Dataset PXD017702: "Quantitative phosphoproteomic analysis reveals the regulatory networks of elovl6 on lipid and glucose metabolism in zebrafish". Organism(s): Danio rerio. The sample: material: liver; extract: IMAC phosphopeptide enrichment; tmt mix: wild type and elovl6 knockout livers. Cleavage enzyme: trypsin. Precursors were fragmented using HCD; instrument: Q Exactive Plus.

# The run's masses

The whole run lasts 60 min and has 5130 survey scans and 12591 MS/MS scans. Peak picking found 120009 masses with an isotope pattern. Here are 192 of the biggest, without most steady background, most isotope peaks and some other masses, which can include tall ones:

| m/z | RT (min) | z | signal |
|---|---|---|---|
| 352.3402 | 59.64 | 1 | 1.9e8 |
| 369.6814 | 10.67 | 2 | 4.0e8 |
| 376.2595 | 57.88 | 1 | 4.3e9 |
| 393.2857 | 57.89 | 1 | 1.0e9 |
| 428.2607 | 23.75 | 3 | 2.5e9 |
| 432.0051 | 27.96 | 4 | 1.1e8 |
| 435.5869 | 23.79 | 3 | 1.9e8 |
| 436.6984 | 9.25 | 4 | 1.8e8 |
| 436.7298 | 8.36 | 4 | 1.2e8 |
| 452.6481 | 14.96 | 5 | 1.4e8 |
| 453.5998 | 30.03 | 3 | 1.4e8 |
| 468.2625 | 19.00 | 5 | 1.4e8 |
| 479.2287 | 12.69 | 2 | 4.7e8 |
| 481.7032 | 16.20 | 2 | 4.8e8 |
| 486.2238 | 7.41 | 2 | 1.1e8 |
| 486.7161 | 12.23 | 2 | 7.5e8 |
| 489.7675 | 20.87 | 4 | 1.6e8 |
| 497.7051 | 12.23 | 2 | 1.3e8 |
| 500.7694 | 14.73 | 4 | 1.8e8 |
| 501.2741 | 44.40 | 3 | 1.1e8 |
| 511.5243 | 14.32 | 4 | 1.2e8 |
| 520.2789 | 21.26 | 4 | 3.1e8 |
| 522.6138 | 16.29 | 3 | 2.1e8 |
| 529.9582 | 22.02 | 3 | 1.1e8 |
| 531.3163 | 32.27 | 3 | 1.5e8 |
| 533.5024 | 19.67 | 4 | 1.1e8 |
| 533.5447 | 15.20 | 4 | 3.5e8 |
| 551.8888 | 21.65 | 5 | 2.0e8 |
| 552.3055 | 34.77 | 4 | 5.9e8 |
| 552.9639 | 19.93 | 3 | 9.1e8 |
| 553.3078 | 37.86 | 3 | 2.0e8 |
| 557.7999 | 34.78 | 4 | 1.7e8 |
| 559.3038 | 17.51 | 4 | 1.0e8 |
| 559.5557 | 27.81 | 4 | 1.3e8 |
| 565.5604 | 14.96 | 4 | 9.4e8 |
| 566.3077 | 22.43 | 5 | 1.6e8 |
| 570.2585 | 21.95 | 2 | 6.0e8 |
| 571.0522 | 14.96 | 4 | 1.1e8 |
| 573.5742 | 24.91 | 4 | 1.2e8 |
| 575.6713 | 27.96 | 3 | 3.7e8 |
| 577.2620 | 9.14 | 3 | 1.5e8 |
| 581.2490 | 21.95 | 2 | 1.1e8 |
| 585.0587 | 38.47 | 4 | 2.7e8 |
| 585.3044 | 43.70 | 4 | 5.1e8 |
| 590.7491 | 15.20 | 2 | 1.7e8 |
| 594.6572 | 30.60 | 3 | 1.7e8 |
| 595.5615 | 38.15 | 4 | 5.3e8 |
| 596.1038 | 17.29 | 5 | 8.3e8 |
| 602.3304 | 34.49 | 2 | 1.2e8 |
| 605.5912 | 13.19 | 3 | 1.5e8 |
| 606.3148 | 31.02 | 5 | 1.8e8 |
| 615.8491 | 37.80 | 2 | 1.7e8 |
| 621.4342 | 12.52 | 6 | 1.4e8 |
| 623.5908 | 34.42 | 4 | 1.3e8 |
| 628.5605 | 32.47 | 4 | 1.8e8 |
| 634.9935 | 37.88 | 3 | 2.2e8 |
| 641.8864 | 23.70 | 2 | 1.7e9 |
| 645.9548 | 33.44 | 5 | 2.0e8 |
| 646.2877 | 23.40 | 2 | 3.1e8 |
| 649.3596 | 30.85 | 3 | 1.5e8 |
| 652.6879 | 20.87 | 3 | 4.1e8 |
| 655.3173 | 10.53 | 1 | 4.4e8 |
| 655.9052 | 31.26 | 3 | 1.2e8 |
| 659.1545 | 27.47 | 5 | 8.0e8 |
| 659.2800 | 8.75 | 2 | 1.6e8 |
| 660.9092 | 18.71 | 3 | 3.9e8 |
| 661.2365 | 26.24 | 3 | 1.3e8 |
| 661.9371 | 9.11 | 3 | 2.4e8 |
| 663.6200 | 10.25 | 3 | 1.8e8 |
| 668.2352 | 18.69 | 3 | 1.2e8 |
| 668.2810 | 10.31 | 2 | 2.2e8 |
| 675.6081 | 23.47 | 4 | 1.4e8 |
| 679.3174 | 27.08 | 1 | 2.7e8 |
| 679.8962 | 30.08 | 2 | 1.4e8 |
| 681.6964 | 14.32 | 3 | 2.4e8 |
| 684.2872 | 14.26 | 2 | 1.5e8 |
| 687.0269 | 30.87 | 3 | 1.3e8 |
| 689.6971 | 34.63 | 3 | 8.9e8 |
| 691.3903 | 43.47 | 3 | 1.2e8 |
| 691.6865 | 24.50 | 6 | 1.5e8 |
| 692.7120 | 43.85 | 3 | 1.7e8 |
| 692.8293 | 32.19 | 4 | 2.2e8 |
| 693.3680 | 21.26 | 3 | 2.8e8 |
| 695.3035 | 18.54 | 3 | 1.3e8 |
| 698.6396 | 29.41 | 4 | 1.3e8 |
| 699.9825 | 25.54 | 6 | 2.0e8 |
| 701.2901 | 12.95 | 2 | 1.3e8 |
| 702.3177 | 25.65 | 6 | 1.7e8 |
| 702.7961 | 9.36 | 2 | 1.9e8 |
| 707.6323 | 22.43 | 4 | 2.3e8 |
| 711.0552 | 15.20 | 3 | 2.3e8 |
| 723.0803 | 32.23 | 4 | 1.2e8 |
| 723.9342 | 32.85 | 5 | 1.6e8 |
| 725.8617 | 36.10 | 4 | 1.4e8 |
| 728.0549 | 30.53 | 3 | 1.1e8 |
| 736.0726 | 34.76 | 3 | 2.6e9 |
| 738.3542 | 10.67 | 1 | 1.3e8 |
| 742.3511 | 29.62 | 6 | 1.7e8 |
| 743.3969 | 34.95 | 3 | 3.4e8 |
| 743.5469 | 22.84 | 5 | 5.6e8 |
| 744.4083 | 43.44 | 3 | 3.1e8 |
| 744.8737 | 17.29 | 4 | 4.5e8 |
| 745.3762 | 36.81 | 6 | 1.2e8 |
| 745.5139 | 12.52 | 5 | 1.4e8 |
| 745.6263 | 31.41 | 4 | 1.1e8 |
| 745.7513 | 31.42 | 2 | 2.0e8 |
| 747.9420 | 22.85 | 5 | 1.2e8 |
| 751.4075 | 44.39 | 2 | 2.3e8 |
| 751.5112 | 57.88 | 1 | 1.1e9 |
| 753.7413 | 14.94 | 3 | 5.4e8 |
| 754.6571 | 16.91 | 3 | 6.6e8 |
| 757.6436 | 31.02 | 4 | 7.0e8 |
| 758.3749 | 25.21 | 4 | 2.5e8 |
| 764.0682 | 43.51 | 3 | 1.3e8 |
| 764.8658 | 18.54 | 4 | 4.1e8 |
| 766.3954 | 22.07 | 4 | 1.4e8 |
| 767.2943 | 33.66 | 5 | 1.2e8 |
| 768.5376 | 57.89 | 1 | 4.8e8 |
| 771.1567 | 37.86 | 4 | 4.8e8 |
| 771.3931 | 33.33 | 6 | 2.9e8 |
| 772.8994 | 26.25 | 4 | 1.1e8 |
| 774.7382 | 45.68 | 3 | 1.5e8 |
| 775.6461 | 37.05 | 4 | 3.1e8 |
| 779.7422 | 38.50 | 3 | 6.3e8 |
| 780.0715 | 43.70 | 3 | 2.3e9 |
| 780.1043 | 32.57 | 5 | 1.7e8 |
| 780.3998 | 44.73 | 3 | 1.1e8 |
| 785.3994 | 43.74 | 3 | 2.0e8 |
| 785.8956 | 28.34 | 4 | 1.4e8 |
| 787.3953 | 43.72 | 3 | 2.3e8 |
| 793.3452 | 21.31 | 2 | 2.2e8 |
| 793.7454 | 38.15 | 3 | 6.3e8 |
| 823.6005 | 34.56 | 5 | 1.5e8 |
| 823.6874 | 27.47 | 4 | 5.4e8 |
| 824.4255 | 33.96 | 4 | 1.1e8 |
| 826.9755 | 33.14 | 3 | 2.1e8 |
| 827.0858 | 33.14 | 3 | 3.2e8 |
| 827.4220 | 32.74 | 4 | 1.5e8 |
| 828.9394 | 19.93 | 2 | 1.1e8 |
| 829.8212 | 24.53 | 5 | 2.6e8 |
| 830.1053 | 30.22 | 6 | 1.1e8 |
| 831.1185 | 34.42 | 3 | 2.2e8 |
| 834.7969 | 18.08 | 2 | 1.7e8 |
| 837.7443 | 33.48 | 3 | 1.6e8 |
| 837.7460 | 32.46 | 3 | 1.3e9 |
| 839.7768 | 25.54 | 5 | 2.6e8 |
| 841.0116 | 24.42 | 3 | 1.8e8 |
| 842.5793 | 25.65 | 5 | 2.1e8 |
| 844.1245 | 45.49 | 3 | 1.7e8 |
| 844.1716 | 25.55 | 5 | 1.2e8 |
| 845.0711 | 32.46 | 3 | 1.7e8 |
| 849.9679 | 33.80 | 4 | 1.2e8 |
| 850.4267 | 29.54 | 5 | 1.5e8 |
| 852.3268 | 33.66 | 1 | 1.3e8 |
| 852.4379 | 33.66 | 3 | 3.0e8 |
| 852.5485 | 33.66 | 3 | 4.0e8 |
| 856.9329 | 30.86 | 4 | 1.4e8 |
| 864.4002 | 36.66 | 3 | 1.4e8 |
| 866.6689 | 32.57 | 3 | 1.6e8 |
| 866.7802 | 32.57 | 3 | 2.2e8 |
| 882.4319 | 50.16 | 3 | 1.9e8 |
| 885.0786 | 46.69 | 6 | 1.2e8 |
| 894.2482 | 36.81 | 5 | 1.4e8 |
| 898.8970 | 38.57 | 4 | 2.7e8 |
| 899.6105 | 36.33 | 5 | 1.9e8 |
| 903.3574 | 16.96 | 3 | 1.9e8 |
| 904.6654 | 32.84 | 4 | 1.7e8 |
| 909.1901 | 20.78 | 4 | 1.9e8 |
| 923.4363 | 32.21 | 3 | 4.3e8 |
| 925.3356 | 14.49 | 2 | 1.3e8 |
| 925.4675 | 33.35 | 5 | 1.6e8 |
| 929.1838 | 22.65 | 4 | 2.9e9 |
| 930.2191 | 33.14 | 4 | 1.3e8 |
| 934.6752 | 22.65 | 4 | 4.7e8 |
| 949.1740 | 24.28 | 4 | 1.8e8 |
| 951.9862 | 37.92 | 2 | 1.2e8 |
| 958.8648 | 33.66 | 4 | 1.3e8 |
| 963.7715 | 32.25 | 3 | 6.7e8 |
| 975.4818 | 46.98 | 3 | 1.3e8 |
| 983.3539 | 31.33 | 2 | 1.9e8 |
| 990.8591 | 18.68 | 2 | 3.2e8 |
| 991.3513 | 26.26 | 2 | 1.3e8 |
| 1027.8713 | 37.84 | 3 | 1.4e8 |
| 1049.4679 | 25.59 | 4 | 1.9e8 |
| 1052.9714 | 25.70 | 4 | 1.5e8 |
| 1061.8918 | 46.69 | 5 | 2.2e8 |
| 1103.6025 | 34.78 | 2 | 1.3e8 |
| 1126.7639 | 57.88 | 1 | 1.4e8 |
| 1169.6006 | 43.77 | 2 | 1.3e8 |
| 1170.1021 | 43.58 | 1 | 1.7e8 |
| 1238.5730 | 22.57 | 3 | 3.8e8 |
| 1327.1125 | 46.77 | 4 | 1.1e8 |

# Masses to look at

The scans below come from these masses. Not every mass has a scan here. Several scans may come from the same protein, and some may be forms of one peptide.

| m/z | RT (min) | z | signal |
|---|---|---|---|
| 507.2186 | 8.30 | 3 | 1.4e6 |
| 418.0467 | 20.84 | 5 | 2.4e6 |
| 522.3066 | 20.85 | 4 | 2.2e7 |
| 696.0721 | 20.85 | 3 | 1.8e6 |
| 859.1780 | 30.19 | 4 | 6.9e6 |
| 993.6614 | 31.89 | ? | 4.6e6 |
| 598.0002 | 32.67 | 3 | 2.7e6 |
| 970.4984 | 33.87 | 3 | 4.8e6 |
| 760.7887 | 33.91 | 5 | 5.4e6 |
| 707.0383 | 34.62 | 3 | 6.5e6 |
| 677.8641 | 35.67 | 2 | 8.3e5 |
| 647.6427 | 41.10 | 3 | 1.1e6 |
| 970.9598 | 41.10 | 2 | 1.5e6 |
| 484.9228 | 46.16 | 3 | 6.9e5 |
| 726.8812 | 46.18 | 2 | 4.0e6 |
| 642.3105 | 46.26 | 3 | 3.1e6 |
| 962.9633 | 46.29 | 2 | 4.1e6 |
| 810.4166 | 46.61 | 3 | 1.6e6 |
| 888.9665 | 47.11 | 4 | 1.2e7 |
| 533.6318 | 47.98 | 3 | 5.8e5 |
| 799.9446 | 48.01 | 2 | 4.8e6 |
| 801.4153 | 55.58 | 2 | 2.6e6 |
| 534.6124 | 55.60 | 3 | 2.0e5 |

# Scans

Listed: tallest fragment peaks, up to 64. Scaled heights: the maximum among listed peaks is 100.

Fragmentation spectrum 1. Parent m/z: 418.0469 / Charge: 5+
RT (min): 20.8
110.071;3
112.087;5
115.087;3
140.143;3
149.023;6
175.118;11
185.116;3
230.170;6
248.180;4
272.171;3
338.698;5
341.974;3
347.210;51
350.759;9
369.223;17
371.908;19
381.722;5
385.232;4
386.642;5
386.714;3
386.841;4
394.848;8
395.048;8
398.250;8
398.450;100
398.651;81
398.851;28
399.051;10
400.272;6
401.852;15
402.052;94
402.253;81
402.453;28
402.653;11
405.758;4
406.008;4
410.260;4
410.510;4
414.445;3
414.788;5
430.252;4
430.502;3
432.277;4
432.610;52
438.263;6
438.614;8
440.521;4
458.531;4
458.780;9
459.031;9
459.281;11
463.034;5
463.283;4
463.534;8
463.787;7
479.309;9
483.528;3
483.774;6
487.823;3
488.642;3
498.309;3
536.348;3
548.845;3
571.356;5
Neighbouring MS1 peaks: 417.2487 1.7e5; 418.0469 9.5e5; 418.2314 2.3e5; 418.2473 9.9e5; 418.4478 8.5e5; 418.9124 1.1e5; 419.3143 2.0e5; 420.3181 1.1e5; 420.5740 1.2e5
Ions assigned: y1 at 175.12, y2 at 272.17, y3 at 369.22, y3++ at 185.12, y6++ at 347.21, b2++ at 350.76, b3++ at 414.79, b4++ at 479.31, b5+++ at 371.91, y6-NH3++ at 338.70, y7-H3PO4++ at 381.72, y8-H3PO4++ at 438.26, b5-NH3++ at 548.85, precursor-H3PO4^5 at 398.45, precursor-H2O^5 at 414.45, imm R-NH3 at 112.09, whole tag at 230.17, precursor-H3PO4^5 isotope at 398.65, precursor-H3PO4^5 2nd isotope at 398.85, precursor-H3PO4^5 3rd isotope at 399.05
First choice: [TMT6plex]-IK[TMT6plex]QERLS[Phospho]PARPPR 0.99

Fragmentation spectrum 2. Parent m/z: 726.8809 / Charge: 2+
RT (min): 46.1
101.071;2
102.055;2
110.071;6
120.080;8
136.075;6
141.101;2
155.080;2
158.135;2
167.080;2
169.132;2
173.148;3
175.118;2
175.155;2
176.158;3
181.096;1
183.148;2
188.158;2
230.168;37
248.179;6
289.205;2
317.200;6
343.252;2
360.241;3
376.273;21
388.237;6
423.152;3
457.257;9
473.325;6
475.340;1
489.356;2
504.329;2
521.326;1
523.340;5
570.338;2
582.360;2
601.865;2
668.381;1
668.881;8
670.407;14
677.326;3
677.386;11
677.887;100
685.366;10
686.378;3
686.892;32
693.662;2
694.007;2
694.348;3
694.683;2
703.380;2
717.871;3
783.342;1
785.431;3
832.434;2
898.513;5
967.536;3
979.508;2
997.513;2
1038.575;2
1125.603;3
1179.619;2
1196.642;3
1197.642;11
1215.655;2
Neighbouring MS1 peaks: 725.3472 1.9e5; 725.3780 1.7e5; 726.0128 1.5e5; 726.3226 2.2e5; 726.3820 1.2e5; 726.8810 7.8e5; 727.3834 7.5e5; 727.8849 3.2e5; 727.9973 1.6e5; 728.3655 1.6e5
Ions assigned: y1 at 376.27, y2 at 523.34, y3 at 670.41, y4 at 785.43, y5 at 898.51, b1 at 317.20, b2 at 388.24, b5 at 783.34, y6-H3PO4 at 967.54, y7-H3PO4 at 1038.58, b3-H3PO4 at 457.26, b4-H3PO4 at 570.34, b5-H3PO4 at 685.37, b6-H3PO4 at 832.43, b7-H3PO4 at 979.51, a1 at 289.21, a2 at 360.24, precursor-H3PO4++ at 677.89, precursor-H2O++ at 717.87, imm F at 120.08, whole tag at 230.17
First choice: [TMT6plex]-SAS[Phospho]LDFFK[TMT6plex] 0.99

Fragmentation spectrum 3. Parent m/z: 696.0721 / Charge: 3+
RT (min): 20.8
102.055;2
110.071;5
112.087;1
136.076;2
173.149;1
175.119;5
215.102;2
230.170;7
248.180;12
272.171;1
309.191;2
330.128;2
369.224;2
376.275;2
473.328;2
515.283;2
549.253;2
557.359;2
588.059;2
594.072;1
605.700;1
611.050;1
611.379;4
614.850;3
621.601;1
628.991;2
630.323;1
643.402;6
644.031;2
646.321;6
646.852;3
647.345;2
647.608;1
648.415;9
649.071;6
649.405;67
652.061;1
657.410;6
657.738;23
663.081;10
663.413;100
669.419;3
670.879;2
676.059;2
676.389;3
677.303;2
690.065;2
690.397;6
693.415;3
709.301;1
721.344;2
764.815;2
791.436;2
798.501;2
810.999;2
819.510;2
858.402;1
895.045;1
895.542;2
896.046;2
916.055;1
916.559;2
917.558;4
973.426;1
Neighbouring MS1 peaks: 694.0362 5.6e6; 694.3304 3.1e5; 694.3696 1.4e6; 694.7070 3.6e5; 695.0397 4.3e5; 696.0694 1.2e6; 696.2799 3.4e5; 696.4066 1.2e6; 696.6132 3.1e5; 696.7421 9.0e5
The same neutral mass as scan 1, at another charge and at about the same time. The peaks in common include scan 1's y1, y2 and y3.
Ions assigned: y1 at 175.12, y2 at 272.17, y3 at 369.22, y6 at 693.42, b5++ at 557.36, y6-NH3 at 676.39, b7-H3PO4++ at 648.42, precursor-H3PO4+++ at 663.41, precursor-H2O+++ at 690.07, precursor-NH3+++ at 690.40, imm E at 102.06, imm R-NH3 at 112.09, whole tag at 230.17
First choice: [TMT6plex]-IK[TMT6plex]QERLS[Phospho]PARPPR 0.90

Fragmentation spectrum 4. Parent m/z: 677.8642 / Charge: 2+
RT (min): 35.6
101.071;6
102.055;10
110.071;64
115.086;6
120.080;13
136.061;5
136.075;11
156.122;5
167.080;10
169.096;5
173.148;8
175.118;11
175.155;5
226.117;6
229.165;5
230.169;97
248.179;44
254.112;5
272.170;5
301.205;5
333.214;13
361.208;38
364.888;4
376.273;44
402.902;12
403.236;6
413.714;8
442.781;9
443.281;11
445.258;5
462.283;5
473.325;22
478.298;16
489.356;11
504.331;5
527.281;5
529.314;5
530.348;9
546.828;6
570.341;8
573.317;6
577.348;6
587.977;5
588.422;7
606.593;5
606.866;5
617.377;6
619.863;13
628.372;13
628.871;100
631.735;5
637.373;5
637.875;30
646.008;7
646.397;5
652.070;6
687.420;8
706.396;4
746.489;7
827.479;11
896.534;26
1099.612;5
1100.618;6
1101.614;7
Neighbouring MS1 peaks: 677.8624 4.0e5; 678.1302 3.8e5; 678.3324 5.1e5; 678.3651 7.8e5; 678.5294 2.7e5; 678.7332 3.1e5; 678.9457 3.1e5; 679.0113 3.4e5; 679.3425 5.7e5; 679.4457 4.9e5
Ions assigned: y1 at 376.27, y2 at 473.33, y3 at 530.35, y4 at 617.38, b1 at 361.21, y7-H3PO4 at 896.53, b3-H3PO4 at 527.28, a1 at 333.21, precursor-H3PO4++ at 628.87, whole tag at 230.17
First choice: [TMT6plex]-MPS[Phospho]LSGPK[TMT6plex] 0.50 or [TMT6plex]-MPS[Phospho]ISGPK[TMT6plex] 0.50
Mass alone cannot separate the I and L versions.

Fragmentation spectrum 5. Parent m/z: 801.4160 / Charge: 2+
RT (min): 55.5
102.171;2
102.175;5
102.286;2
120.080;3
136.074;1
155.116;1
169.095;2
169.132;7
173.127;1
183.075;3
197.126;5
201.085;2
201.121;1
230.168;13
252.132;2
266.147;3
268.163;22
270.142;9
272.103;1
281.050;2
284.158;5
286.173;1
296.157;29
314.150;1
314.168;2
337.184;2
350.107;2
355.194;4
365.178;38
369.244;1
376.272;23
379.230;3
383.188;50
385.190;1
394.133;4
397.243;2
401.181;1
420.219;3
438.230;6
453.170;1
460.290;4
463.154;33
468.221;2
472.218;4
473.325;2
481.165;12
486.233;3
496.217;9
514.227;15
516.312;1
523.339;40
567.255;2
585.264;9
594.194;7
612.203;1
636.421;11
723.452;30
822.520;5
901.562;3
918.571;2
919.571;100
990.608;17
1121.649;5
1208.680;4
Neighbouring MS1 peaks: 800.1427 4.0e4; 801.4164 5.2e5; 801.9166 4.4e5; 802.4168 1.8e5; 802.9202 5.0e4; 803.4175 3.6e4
Ions assigned: y1 at 376.27, y2 at 523.34, y3 at 636.42, y4 at 723.45, y5 at 822.52, y6 at 919.57, y6++ at 460.29, y7 at 990.61, y8 at 1121.65, y9 at 1208.68, b2 at 281.05, b3 at 394.13, b4 at 481.17, b5 at 612.20, y6-H2O at 901.56, b2-H3PO4 at 183.08, b3-H3PO4 at 296.16, b4-H3PO4 at 383.19, b4-H2O at 463.15, b5-H3PO4 at 514.23, b5-H2O at 594.19, b6-H3PO4 at 585.26, a4 at 453.17, internal AP at 169.10, internal PV-CO at 169.13, internal LS-CO at 173.13, internal PV at 197.13, internal LS at 201.12, internal PVS-H2O at 266.15, internal APV at 268.16, internal PVS at 284.16, internal APVS at 355.19, internal PVSI at 397.24, imm F at 120.08, whole tag at 230.17
First choice: [Acetyl]-AS[Phospho]LSMAPVSIFK[TMT6plex] 0.99

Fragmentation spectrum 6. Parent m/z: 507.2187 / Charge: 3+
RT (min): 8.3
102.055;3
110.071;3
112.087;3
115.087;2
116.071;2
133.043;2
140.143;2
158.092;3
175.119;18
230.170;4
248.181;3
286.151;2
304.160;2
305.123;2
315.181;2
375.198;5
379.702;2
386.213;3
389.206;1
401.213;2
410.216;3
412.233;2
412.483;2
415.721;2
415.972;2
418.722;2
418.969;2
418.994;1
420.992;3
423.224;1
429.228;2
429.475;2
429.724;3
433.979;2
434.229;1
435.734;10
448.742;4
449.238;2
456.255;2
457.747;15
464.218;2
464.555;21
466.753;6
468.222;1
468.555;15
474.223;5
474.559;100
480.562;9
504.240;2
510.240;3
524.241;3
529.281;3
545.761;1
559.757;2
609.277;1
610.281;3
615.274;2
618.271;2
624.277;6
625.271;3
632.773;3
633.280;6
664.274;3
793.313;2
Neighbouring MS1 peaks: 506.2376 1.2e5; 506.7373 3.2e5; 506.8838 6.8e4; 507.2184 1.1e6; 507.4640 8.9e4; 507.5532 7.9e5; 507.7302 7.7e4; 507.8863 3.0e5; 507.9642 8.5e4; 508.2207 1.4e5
Ions assigned: y1 at 175.12, y2 at 304.16, y3 at 375.20, y4 at 504.24, y5 at 664.27, y6 at 793.31, y1-NH3 at 158.09, y2-H2O at 286.15, b4-H3PO4++ at 315.18, b5-H3PO4++ at 379.70, b7-H3PO4++ at 524.24, b8-H3PO4++ at 559.76, b9-H3PO4++ at 624.28, precursor-H3PO4+++ at 474.56, imm E at 102.06, imm R-NH3 at 112.09, imm C(cam) at 133.04, whole tag at 230.17
First choice: [TMT6plex]-S[Phospho]SSREC[Carbamidomethyl]EAER 0.55 or [TMT6plex]-SS[Phospho]SREC[Carbamidomethyl]EAER 0.25 or [TMT6plex]-SSS[Phospho]REC[Carbamidomethyl]EAER 0.20
Too few site-determining ions to place the modification firmly.

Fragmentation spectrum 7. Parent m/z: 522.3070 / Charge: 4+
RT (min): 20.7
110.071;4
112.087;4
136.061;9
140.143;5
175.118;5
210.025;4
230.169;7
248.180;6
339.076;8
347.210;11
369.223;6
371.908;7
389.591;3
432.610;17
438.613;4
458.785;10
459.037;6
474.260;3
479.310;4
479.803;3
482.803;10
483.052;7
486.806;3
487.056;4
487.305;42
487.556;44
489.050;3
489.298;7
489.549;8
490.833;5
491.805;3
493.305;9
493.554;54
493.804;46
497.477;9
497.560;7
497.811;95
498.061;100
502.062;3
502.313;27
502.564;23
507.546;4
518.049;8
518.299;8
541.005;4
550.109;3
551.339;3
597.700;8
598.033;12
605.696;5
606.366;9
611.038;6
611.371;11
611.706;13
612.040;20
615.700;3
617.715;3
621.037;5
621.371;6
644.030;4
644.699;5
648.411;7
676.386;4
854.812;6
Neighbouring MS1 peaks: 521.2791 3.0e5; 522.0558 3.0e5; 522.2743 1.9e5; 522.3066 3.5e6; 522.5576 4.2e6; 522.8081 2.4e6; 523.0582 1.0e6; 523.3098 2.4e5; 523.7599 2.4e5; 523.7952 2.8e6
The same neutral mass as scan 1, at another charge and at about the same time. The peaks in common include that scan's b4++, b5+++, y1, y3 and y6++.
Ions assigned: y1 at 175.12, y3 at 369.22, y6++ at 347.21, b4++ at 479.31, b5+++ at 371.91, y6-NH3 at 676.39, b7-H3PO4++ at 648.41, precursor-H3PO4++++ at 497.81, precursor-NH3++++ at 518.05, imm R-NH3 at 112.09, whole tag at 230.17, precursor-H3PO4++++ isotope at 498.06, precursor-NH3++++ isotope at 518.30
First choice: [TMT6plex]-IK[TMT6plex]QERLS[Phospho]PARPPR 0.99

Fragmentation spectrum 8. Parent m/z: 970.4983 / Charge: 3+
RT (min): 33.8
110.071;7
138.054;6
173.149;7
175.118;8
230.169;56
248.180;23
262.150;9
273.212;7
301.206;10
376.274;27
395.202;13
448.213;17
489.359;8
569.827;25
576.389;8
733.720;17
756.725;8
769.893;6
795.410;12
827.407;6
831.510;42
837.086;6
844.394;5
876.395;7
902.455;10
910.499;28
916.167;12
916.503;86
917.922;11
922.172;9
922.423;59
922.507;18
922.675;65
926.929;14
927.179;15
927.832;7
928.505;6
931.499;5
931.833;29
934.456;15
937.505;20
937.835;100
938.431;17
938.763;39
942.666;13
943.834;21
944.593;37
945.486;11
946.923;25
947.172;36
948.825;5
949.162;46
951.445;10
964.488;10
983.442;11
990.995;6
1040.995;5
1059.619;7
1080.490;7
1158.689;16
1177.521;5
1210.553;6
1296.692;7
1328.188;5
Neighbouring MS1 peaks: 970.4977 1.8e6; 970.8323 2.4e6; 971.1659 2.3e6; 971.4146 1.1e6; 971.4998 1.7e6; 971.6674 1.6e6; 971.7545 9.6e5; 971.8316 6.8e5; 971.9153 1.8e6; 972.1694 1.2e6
Ions assigned: y1 at 376.27, y2 at 489.36, y3 at 576.39, y6 at 831.51, y7 at 944.59, y8 at 1059.62, y9 at 1158.69, b1 at 301.21, b13++ at 876.40, b15++ at 983.44, b12-H3PO4++ at 769.89, b13-H3PO4++ at 827.41, b15-H3PO4++ at 934.46, b16-H3PO4++ at 991.00, a1 at 273.21, precursor-H3PO4+++ at 937.84, precursor-CH4SO+++ at 949.16, precursor-H2O+++ at 964.49, whole tag at 230.17
First choice: [TMT6plex]-ASS[Phospho]SASGTM[Oxidation]K[TMT6plex]SSDVDLPSASLK[TMT6plex] 0.35 or [TMT6plex]-ASSS[Phospho]ASGTM[Oxidation]K[TMT6plex]SSDVDLPSASLK[TMT6plex] 0.25 or [TMT6plex]-AS[Phospho]SSASGTM[Oxidation]K[TMT6plex]SSDVDLPSASLK[TMT6plex] 0.15 or [TMT6plex]-ASSSAS[Phospho]GTM[Oxidation]K[TMT6plex]SSDVDLPSASLK[TMT6plex] 0.15
Too few site-determining ions to place the modification firmly.

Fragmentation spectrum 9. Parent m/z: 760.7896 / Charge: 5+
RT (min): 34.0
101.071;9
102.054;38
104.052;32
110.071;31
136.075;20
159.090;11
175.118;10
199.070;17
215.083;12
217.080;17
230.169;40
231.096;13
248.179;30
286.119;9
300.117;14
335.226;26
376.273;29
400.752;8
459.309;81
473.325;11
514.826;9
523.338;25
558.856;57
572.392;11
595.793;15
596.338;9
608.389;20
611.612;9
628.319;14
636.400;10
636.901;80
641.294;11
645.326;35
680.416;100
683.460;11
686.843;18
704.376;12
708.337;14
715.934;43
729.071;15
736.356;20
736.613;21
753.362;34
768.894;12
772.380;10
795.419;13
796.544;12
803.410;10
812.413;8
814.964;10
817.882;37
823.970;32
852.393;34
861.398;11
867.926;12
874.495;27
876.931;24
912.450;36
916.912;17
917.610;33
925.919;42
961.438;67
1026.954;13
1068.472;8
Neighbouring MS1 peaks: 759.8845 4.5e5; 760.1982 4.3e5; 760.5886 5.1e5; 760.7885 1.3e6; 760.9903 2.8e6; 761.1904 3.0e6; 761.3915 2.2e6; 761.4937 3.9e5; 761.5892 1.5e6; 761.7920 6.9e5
Ions assigned: y1 at 376.27, y4 at 917.61, y4++ at 459.31, y5++ at 523.34, y6++ at 558.86, y7++ at 608.39, y8++ at 636.90, y9++ at 680.42, y10++ at 715.93, y12++ at 823.97, y13++ at 874.50, b6++ at 595.79, b7++ at 645.33, b9++ at 753.36, b10++ at 817.88, b11++ at 861.40, b12++ at 925.92, b13++ at 961.44, b14++ at 1026.95, y5-NH3++ at 514.83, y12-H2O++ at 814.96, b4-H3PO4++ at 400.75, b7-H3PO4++ at 596.34, b8-H2O++ at 686.84, b9-H3PO4++ at 704.38, b10-H3PO4++ at 768.89, b11-H3PO4++ at 812.41, b11-H2O++ at 852.39, b12-H3PO4++ at 876.93, b12-H2O++ at 916.91, b13-H3PO4++ at 912.45, b15-H2O++ at 1068.47, internal TD-H2O at 199.07, internal TD at 217.08, internal TE at 231.10, imm Q at 101.07, imm E at 102.05, imm M at 104.05, imm Y at 136.08, whole tag at 230.17
First choice: [TMT6plex]-S[Phospho]K[TMT6plex]GSYEVTDESEAMTESASGVAQPSK[TMT6plex]K[TMT6plex] 0.75 or [TMT6plex]-SK[TMT6plex]GS[Phospho]YEVTDESEAMTESASGVAQPSK[TMT6plex]K[TMT6plex] 0.25
Too few site-determining ions to place the modification firmly.

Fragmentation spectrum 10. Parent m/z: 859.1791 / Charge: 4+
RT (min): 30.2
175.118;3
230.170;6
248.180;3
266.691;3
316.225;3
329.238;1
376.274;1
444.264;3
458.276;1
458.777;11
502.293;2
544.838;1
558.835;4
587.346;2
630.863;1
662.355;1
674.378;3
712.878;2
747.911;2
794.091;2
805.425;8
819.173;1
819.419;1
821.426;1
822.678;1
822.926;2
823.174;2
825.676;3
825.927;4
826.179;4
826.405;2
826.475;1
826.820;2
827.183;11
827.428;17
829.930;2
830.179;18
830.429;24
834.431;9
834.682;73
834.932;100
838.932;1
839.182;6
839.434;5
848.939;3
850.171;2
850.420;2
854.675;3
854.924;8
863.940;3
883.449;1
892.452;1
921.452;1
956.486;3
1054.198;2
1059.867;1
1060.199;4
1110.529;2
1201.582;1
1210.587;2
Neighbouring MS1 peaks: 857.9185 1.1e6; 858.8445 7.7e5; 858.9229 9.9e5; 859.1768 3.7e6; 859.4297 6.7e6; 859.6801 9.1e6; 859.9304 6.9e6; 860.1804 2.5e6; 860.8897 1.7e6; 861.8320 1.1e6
Ions assigned: y1 at 175.12, y2++ at 266.69, y3++ at 316.23, b1 at 329.24, b2 at 444.26, b4++ at 458.78, b5++ at 502.29, b6++ at 558.84, b7++ at 587.35, b8++ at 630.86, b9++ at 674.38, b10++ at 747.91, b11++ at 805.43, b12++ at 848.94, b13++ at 892.45, b14++ at 956.49, y11-H3PO4++ at 662.36, y12-H3PO4++ at 712.88, y15-H3PO4++ at 863.94, y16-H3PO4++ at 921.45, y20-H3PO4++ at 1110.53, y22-H3PO4++ at 1210.59, b13-H2O++ at 883.45, precursor-H3PO4++++ at 834.68, precursor-H2O++++ at 854.68, precursor-NH3++++ at 854.92, whole tag at 230.17, precursor-H3PO4++++ isotope at 834.93
First choice: [TMT6plex]-VDK[TMT6plex]DSIGSSFDSSQTS[Phospho]TSSSSSSVK[TMT6plex]R 0.15 or [TMT6plex]-VDK[TMT6plex]DSIGSSFDSSQTSTSSSSSS[Phospho]VK[TMT6plex]R 0.15 or [TMT6plex]-VDK[TMT6plex]DSIGSSFDSSQTSTSSSS[Phospho]SSVK[TMT6plex]R 0.15 or [TMT6plex]-VDK[TMT6plex]DSIGSSFDSSQTSTSS[Phospho]SSSSVK[TMT6plex]R 0.10
Too few site-determining ions to place the modification firmly.

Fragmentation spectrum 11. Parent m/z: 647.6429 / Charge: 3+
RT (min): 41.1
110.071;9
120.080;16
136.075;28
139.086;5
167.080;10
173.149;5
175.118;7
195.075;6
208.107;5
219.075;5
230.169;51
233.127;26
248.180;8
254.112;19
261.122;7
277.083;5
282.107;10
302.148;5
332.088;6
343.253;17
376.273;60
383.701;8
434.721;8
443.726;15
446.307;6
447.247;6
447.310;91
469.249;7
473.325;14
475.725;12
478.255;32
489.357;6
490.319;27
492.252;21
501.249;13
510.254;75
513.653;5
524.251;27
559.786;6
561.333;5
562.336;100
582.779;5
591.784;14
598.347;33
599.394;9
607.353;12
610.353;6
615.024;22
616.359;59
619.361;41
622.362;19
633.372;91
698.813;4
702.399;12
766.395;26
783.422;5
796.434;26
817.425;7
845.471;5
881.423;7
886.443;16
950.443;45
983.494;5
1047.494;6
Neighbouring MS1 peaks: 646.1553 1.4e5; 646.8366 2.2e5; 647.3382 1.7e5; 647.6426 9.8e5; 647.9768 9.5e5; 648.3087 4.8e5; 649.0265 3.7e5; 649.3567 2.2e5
Ions assigned: y1 at 376.27, y2 at 447.31, y3 at 562.34, y4 at 633.37, y5 at 796.43, y6++ at 447.25, b1 at 343.25, b2 at 490.32, b3 at 619.36, b4 at 766.40, b5 at 881.42, b4-CH4SO at 702.40, b5-CH4SO at 817.43, b6-H3PO4 at 950.44, b7-H3PO4 at 1047.49, internal PY-CO at 233.13, internal PY at 261.12, internal EM[Oxidation] at 277.08, imm F at 120.08, imm Y at 136.08, whole tag at 230.17
First choice: [TMT6plex]-LFEM[Oxidation]DS[Phospho]PYADAK[TMT6plex] 0.99

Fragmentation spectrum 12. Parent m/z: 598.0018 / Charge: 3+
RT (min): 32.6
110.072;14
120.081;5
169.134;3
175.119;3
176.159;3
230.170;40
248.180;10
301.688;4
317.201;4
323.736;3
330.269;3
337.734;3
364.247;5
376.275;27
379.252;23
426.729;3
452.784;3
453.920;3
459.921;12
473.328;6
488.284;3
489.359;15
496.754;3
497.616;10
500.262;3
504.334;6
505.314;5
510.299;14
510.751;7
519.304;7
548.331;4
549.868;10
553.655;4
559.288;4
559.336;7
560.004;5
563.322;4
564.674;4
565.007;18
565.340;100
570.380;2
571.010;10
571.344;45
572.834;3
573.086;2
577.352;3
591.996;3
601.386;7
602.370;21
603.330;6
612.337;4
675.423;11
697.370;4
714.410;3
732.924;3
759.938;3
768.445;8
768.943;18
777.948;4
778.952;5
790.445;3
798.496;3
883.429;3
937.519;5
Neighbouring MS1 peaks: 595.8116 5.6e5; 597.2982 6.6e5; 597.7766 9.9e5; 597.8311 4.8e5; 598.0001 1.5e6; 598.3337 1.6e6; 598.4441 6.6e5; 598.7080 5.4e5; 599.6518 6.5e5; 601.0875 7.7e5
Ions assigned: y1 at 376.28, y2 at 489.36, y4 at 675.42, y5 at 790.45, y6 at 937.52, b1 at 317.20, b2++ at 337.73, b5++ at 559.29, b3-H3PO4++ at 379.25, b4-H3PO4++ at 452.78, b5-H3PO4++ at 510.30, b7-H3PO4++ at 603.33, precursor-H3PO4+++ at 565.34, precursor-H2O+++ at 592.00, imm F at 120.08, whole tag at 230.17
First choice: [TMT6plex]-SK[TMT6plex]T[Phospho]FDADLK[TMT6plex] 0.95

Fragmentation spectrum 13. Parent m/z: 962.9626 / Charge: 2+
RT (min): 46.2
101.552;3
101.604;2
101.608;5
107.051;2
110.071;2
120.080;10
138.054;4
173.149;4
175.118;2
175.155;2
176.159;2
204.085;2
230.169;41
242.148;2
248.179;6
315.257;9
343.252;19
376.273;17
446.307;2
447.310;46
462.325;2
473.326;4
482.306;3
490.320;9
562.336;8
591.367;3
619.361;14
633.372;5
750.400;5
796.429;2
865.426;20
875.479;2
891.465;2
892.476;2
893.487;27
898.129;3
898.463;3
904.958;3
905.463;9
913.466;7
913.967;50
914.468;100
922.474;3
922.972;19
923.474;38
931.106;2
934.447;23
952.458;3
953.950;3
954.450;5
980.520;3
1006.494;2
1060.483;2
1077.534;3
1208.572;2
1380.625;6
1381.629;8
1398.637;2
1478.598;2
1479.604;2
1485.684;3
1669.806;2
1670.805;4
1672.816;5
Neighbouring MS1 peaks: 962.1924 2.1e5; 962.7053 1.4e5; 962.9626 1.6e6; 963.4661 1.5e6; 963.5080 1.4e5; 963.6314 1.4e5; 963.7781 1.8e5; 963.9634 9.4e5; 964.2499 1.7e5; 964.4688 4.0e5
Compared with scan 11, the neutral mass is about 16.00 Da lighter. Recurring here: scan 11's b1, b2, b3, y1, y2, y3, y4 and y5. Moved by the same mass: scan 11's b4 to 750.40, b5 to 865.43.
Ions assigned: y1 at 376.27, y2 at 447.31, y3 at 562.34, y4 at 633.37, y5 at 796.43, y6 at 893.49, y7 at 1060.48, b1 at 343.25, b2 at 490.32, b3 at 619.36, b4 at 750.40, b5 at 865.43, b10 at 1478.60, y6-H2O at 875.48, y8-H3PO4 at 1077.53, y9-H3PO4 at 1208.57, b6-H3PO4 at 934.45, b10-H3PO4 at 1380.63, a1 at 315.26, a2 at 462.33, a3 at 591.37, precursor-H3PO4++ at 913.97, precursor-H2O++ at 953.95, precursor-NH3++ at 954.45, imm F at 120.08, whole tag at 230.17, precursor-H3PO4++ isotope at 914.47, b10-H3PO4 isotope at 1381.63, b10 isotope at 1479.60
First choice: [TMT6plex]-LFEMDS[Phospho]PYADAK[TMT6plex] 0.99

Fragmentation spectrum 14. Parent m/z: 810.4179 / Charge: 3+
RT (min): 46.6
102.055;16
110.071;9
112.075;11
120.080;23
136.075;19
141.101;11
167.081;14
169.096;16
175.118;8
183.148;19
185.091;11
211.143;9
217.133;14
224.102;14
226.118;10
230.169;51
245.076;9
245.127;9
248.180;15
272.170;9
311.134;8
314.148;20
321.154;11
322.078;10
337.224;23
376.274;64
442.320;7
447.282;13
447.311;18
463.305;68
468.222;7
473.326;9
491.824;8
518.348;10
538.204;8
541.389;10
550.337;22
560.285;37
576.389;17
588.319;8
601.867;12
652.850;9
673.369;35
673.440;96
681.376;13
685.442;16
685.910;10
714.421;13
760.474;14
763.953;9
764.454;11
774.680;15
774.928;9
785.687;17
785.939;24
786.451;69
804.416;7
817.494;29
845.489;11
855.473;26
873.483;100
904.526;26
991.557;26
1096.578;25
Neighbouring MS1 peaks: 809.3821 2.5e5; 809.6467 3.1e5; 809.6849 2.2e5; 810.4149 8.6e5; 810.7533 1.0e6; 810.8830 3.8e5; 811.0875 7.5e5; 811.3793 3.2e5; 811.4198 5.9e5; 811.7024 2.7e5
Ions assigned: y1 at 376.27, y2 at 463.31, y3 at 576.39, y4 at 673.44, y4++ at 337.22, y5 at 760.47, y6 at 817.49, y7 at 904.53, y8 at 991.56, b3 at 560.29, b4 at 673.37, b5 at 786.45, b6 at 873.48, y11-H3PO4++ at 652.85, b6-H2O at 855.47, b9-H3PO4 at 1096.58, a6 at 845.49, precursor-H2O+++ at 804.42, internal SP-H2O at 167.08, internal PL-CO at 183.15, internal SP at 185.09, internal PL at 211.14, internal PF-CO at 217.13, internal PF at 245.13, internal PGS[Phospho] at 322.08, imm F at 120.08, whole tag at 230.17
First choice: [TMT6plex]-SQDLLSPGS[Phospho]PFSSGSPLSK[TMT6plex] 0.98

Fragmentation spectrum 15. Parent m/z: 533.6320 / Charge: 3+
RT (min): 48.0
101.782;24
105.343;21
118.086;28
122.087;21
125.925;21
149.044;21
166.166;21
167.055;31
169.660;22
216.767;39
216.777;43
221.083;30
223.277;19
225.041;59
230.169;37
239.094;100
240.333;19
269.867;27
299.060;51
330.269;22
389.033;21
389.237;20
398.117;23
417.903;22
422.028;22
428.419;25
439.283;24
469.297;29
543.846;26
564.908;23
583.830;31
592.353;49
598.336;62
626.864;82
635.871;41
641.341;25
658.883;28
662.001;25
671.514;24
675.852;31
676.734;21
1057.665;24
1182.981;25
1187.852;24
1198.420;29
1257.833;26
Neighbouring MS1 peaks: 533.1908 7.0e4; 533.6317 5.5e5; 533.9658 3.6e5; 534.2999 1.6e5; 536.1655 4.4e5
Ions assigned: y1 at 118.09, b6++ at 583.83, b7++ at 641.34, b3-H3PO4 at 469.30, b4-H3PO4 at 598.34, b7-H3PO4++ at 592.35, b8-H3PO4++ at 635.87, b8-H2O++ at 675.85, whole tag at 230.17
First choice: [TMT6plex]-LGS[Phospho]EIK[TMT6plex]DSIV 0.95

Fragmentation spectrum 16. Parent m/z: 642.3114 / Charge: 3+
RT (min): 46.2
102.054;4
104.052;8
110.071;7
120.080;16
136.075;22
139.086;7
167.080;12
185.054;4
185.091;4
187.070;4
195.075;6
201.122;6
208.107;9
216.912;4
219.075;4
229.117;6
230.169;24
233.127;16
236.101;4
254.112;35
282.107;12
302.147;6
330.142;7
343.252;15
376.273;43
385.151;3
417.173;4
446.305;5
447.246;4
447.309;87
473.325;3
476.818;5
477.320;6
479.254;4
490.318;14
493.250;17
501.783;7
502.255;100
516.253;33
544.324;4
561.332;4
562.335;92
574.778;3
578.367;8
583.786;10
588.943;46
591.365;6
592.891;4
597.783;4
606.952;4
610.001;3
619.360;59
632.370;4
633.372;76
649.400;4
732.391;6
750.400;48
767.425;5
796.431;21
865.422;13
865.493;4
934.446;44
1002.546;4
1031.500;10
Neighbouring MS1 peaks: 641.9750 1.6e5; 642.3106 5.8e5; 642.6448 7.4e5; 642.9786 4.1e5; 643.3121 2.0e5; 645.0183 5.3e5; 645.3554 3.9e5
Same neutral mass as scan 13, at another charge and at about the same time. Shared peaks include that scan's b3, b4, b5, y1, y2, y3, y4 and y5.
Ions assigned: y1 at 376.27, y2 at 447.31, y3 at 562.34, y4 at 633.37, y5 at 796.43, y6++ at 447.25, b1 at 343.25, b2 at 490.32, b3 at 619.36, b4 at 750.40, b5 at 865.42, y3-H2O at 544.32, b4-H2O at 732.39, b6-H3PO4 at 934.45, b7-H3PO4 at 1031.50, a3 at 591.37, internal AD at 187.07, imm E at 102.05, imm M at 104.05, imm F at 120.08, imm Y at 136.08, whole tag at 230.17
First choice: [TMT6plex]-LFEMDS[Phospho]PYADAK[TMT6plex] 0.99

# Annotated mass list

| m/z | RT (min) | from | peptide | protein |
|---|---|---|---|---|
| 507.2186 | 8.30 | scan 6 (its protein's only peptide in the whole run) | [TMT6plex]-S[Phospho]SSREC[Carbamidomethyl]EAER (site uncertain) | si:ch73-335l21.1 (rests on one peptide) |
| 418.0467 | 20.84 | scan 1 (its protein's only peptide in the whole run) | [TMT6plex]-IK[TMT6plex]QERLS[Phospho]PARPPR | snip1 (rests on one peptide) |
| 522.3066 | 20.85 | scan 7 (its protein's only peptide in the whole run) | [TMT6plex]-IK[TMT6plex]QERLS[Phospho]PARPPR | snip1 (rests on one peptide) |
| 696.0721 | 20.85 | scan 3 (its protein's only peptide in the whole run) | [TMT6plex]-IK[TMT6plex]QERLS[Phospho]PARPPR | snip1 (rests on one peptide) |
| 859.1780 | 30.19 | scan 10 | [TMT6plex]-VDK[TMT6plex]DSIGSSFDSSQTS[Phospho]TSSSSSSVK[TMT6plex]R (only a guess) | rnmt, if the peptide is right |
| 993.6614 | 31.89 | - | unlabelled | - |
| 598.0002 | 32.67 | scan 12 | [TMT6plex]-SK[TMT6plex]T[Phospho]FDADLK[TMT6plex] | ahnak |
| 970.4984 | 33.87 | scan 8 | [TMT6plex]-ASS[Phospho]SASGTM[Oxidation]K[TMT6plex]SSDVDLPSASLK[TMT6plex] (site uncertain) | ahnak |
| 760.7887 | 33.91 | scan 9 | [TMT6plex]-S[Phospho]K[TMT6plex]GSYEVTDESEAMTESASGVAQPSK[TMT6plex]K[TMT6plex] (site uncertain) | ahnak |
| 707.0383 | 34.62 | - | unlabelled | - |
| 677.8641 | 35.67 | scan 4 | [TMT6plex]-MPS[Phospho]LSGPK[TMT6plex] (I or L uncertain) | ahnak |
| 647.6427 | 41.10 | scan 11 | [TMT6plex]-LFEM[Oxidation]DS[Phospho]PYADAK[TMT6plex] | rnmt |
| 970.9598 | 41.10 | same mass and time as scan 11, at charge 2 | [TMT6plex]-LFEM[Oxidation]DS[Phospho]PYADAK[TMT6plex] | rnmt |
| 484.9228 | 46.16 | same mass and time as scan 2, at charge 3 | [TMT6plex]-SAS[Phospho]LDFFK[TMT6plex] | ahnak |
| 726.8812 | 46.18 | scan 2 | [TMT6plex]-SAS[Phospho]LDFFK[TMT6plex] | ahnak |
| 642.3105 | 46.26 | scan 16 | [TMT6plex]-LFEMDS[Phospho]PYADAK[TMT6plex] | rnmt |
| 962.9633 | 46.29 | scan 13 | [TMT6plex]-LFEMDS[Phospho]PYADAK[TMT6plex] | rnmt |
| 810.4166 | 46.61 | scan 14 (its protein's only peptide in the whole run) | [TMT6plex]-SQDLLSPGS[Phospho]PFSSGSPLSK[TMT6plex] | LOW QUALITY PROTEIN: hyccin 2 (A0AC58GTF4) (rests on one peptide) |
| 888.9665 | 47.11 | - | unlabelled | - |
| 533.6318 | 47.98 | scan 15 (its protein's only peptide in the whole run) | [TMT6plex]-LGS[Phospho]EIK[TMT6plex]DSIV | sema4ba (rests on one peptide) |
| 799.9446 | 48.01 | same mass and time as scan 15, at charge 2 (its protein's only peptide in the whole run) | [TMT6plex]-LGS[Phospho]EIK[TMT6plex]DSIV | sema4ba (rests on one peptide) |
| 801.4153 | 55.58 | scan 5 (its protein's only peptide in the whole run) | [Acetyl]-AS[Phospho]LSMAPVSIFK[TMT6plex] | cct2 (rests on one peptide) |
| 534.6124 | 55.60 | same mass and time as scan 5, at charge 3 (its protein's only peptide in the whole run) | [Acetyl]-AS[Phospho]LSMAPVSIFK[TMT6plex] | cct2 (rests on one peptide) |

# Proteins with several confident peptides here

- Scans 2, 4, 8, 9 and 12: 5 peptides of AHNAK nucleoprotein (ahnak, F1QZ50). These scans cover residues 4720-4727, 5946-5954, 5998-6019, 6294-6301 and 6361-6387 of its 6417 residues.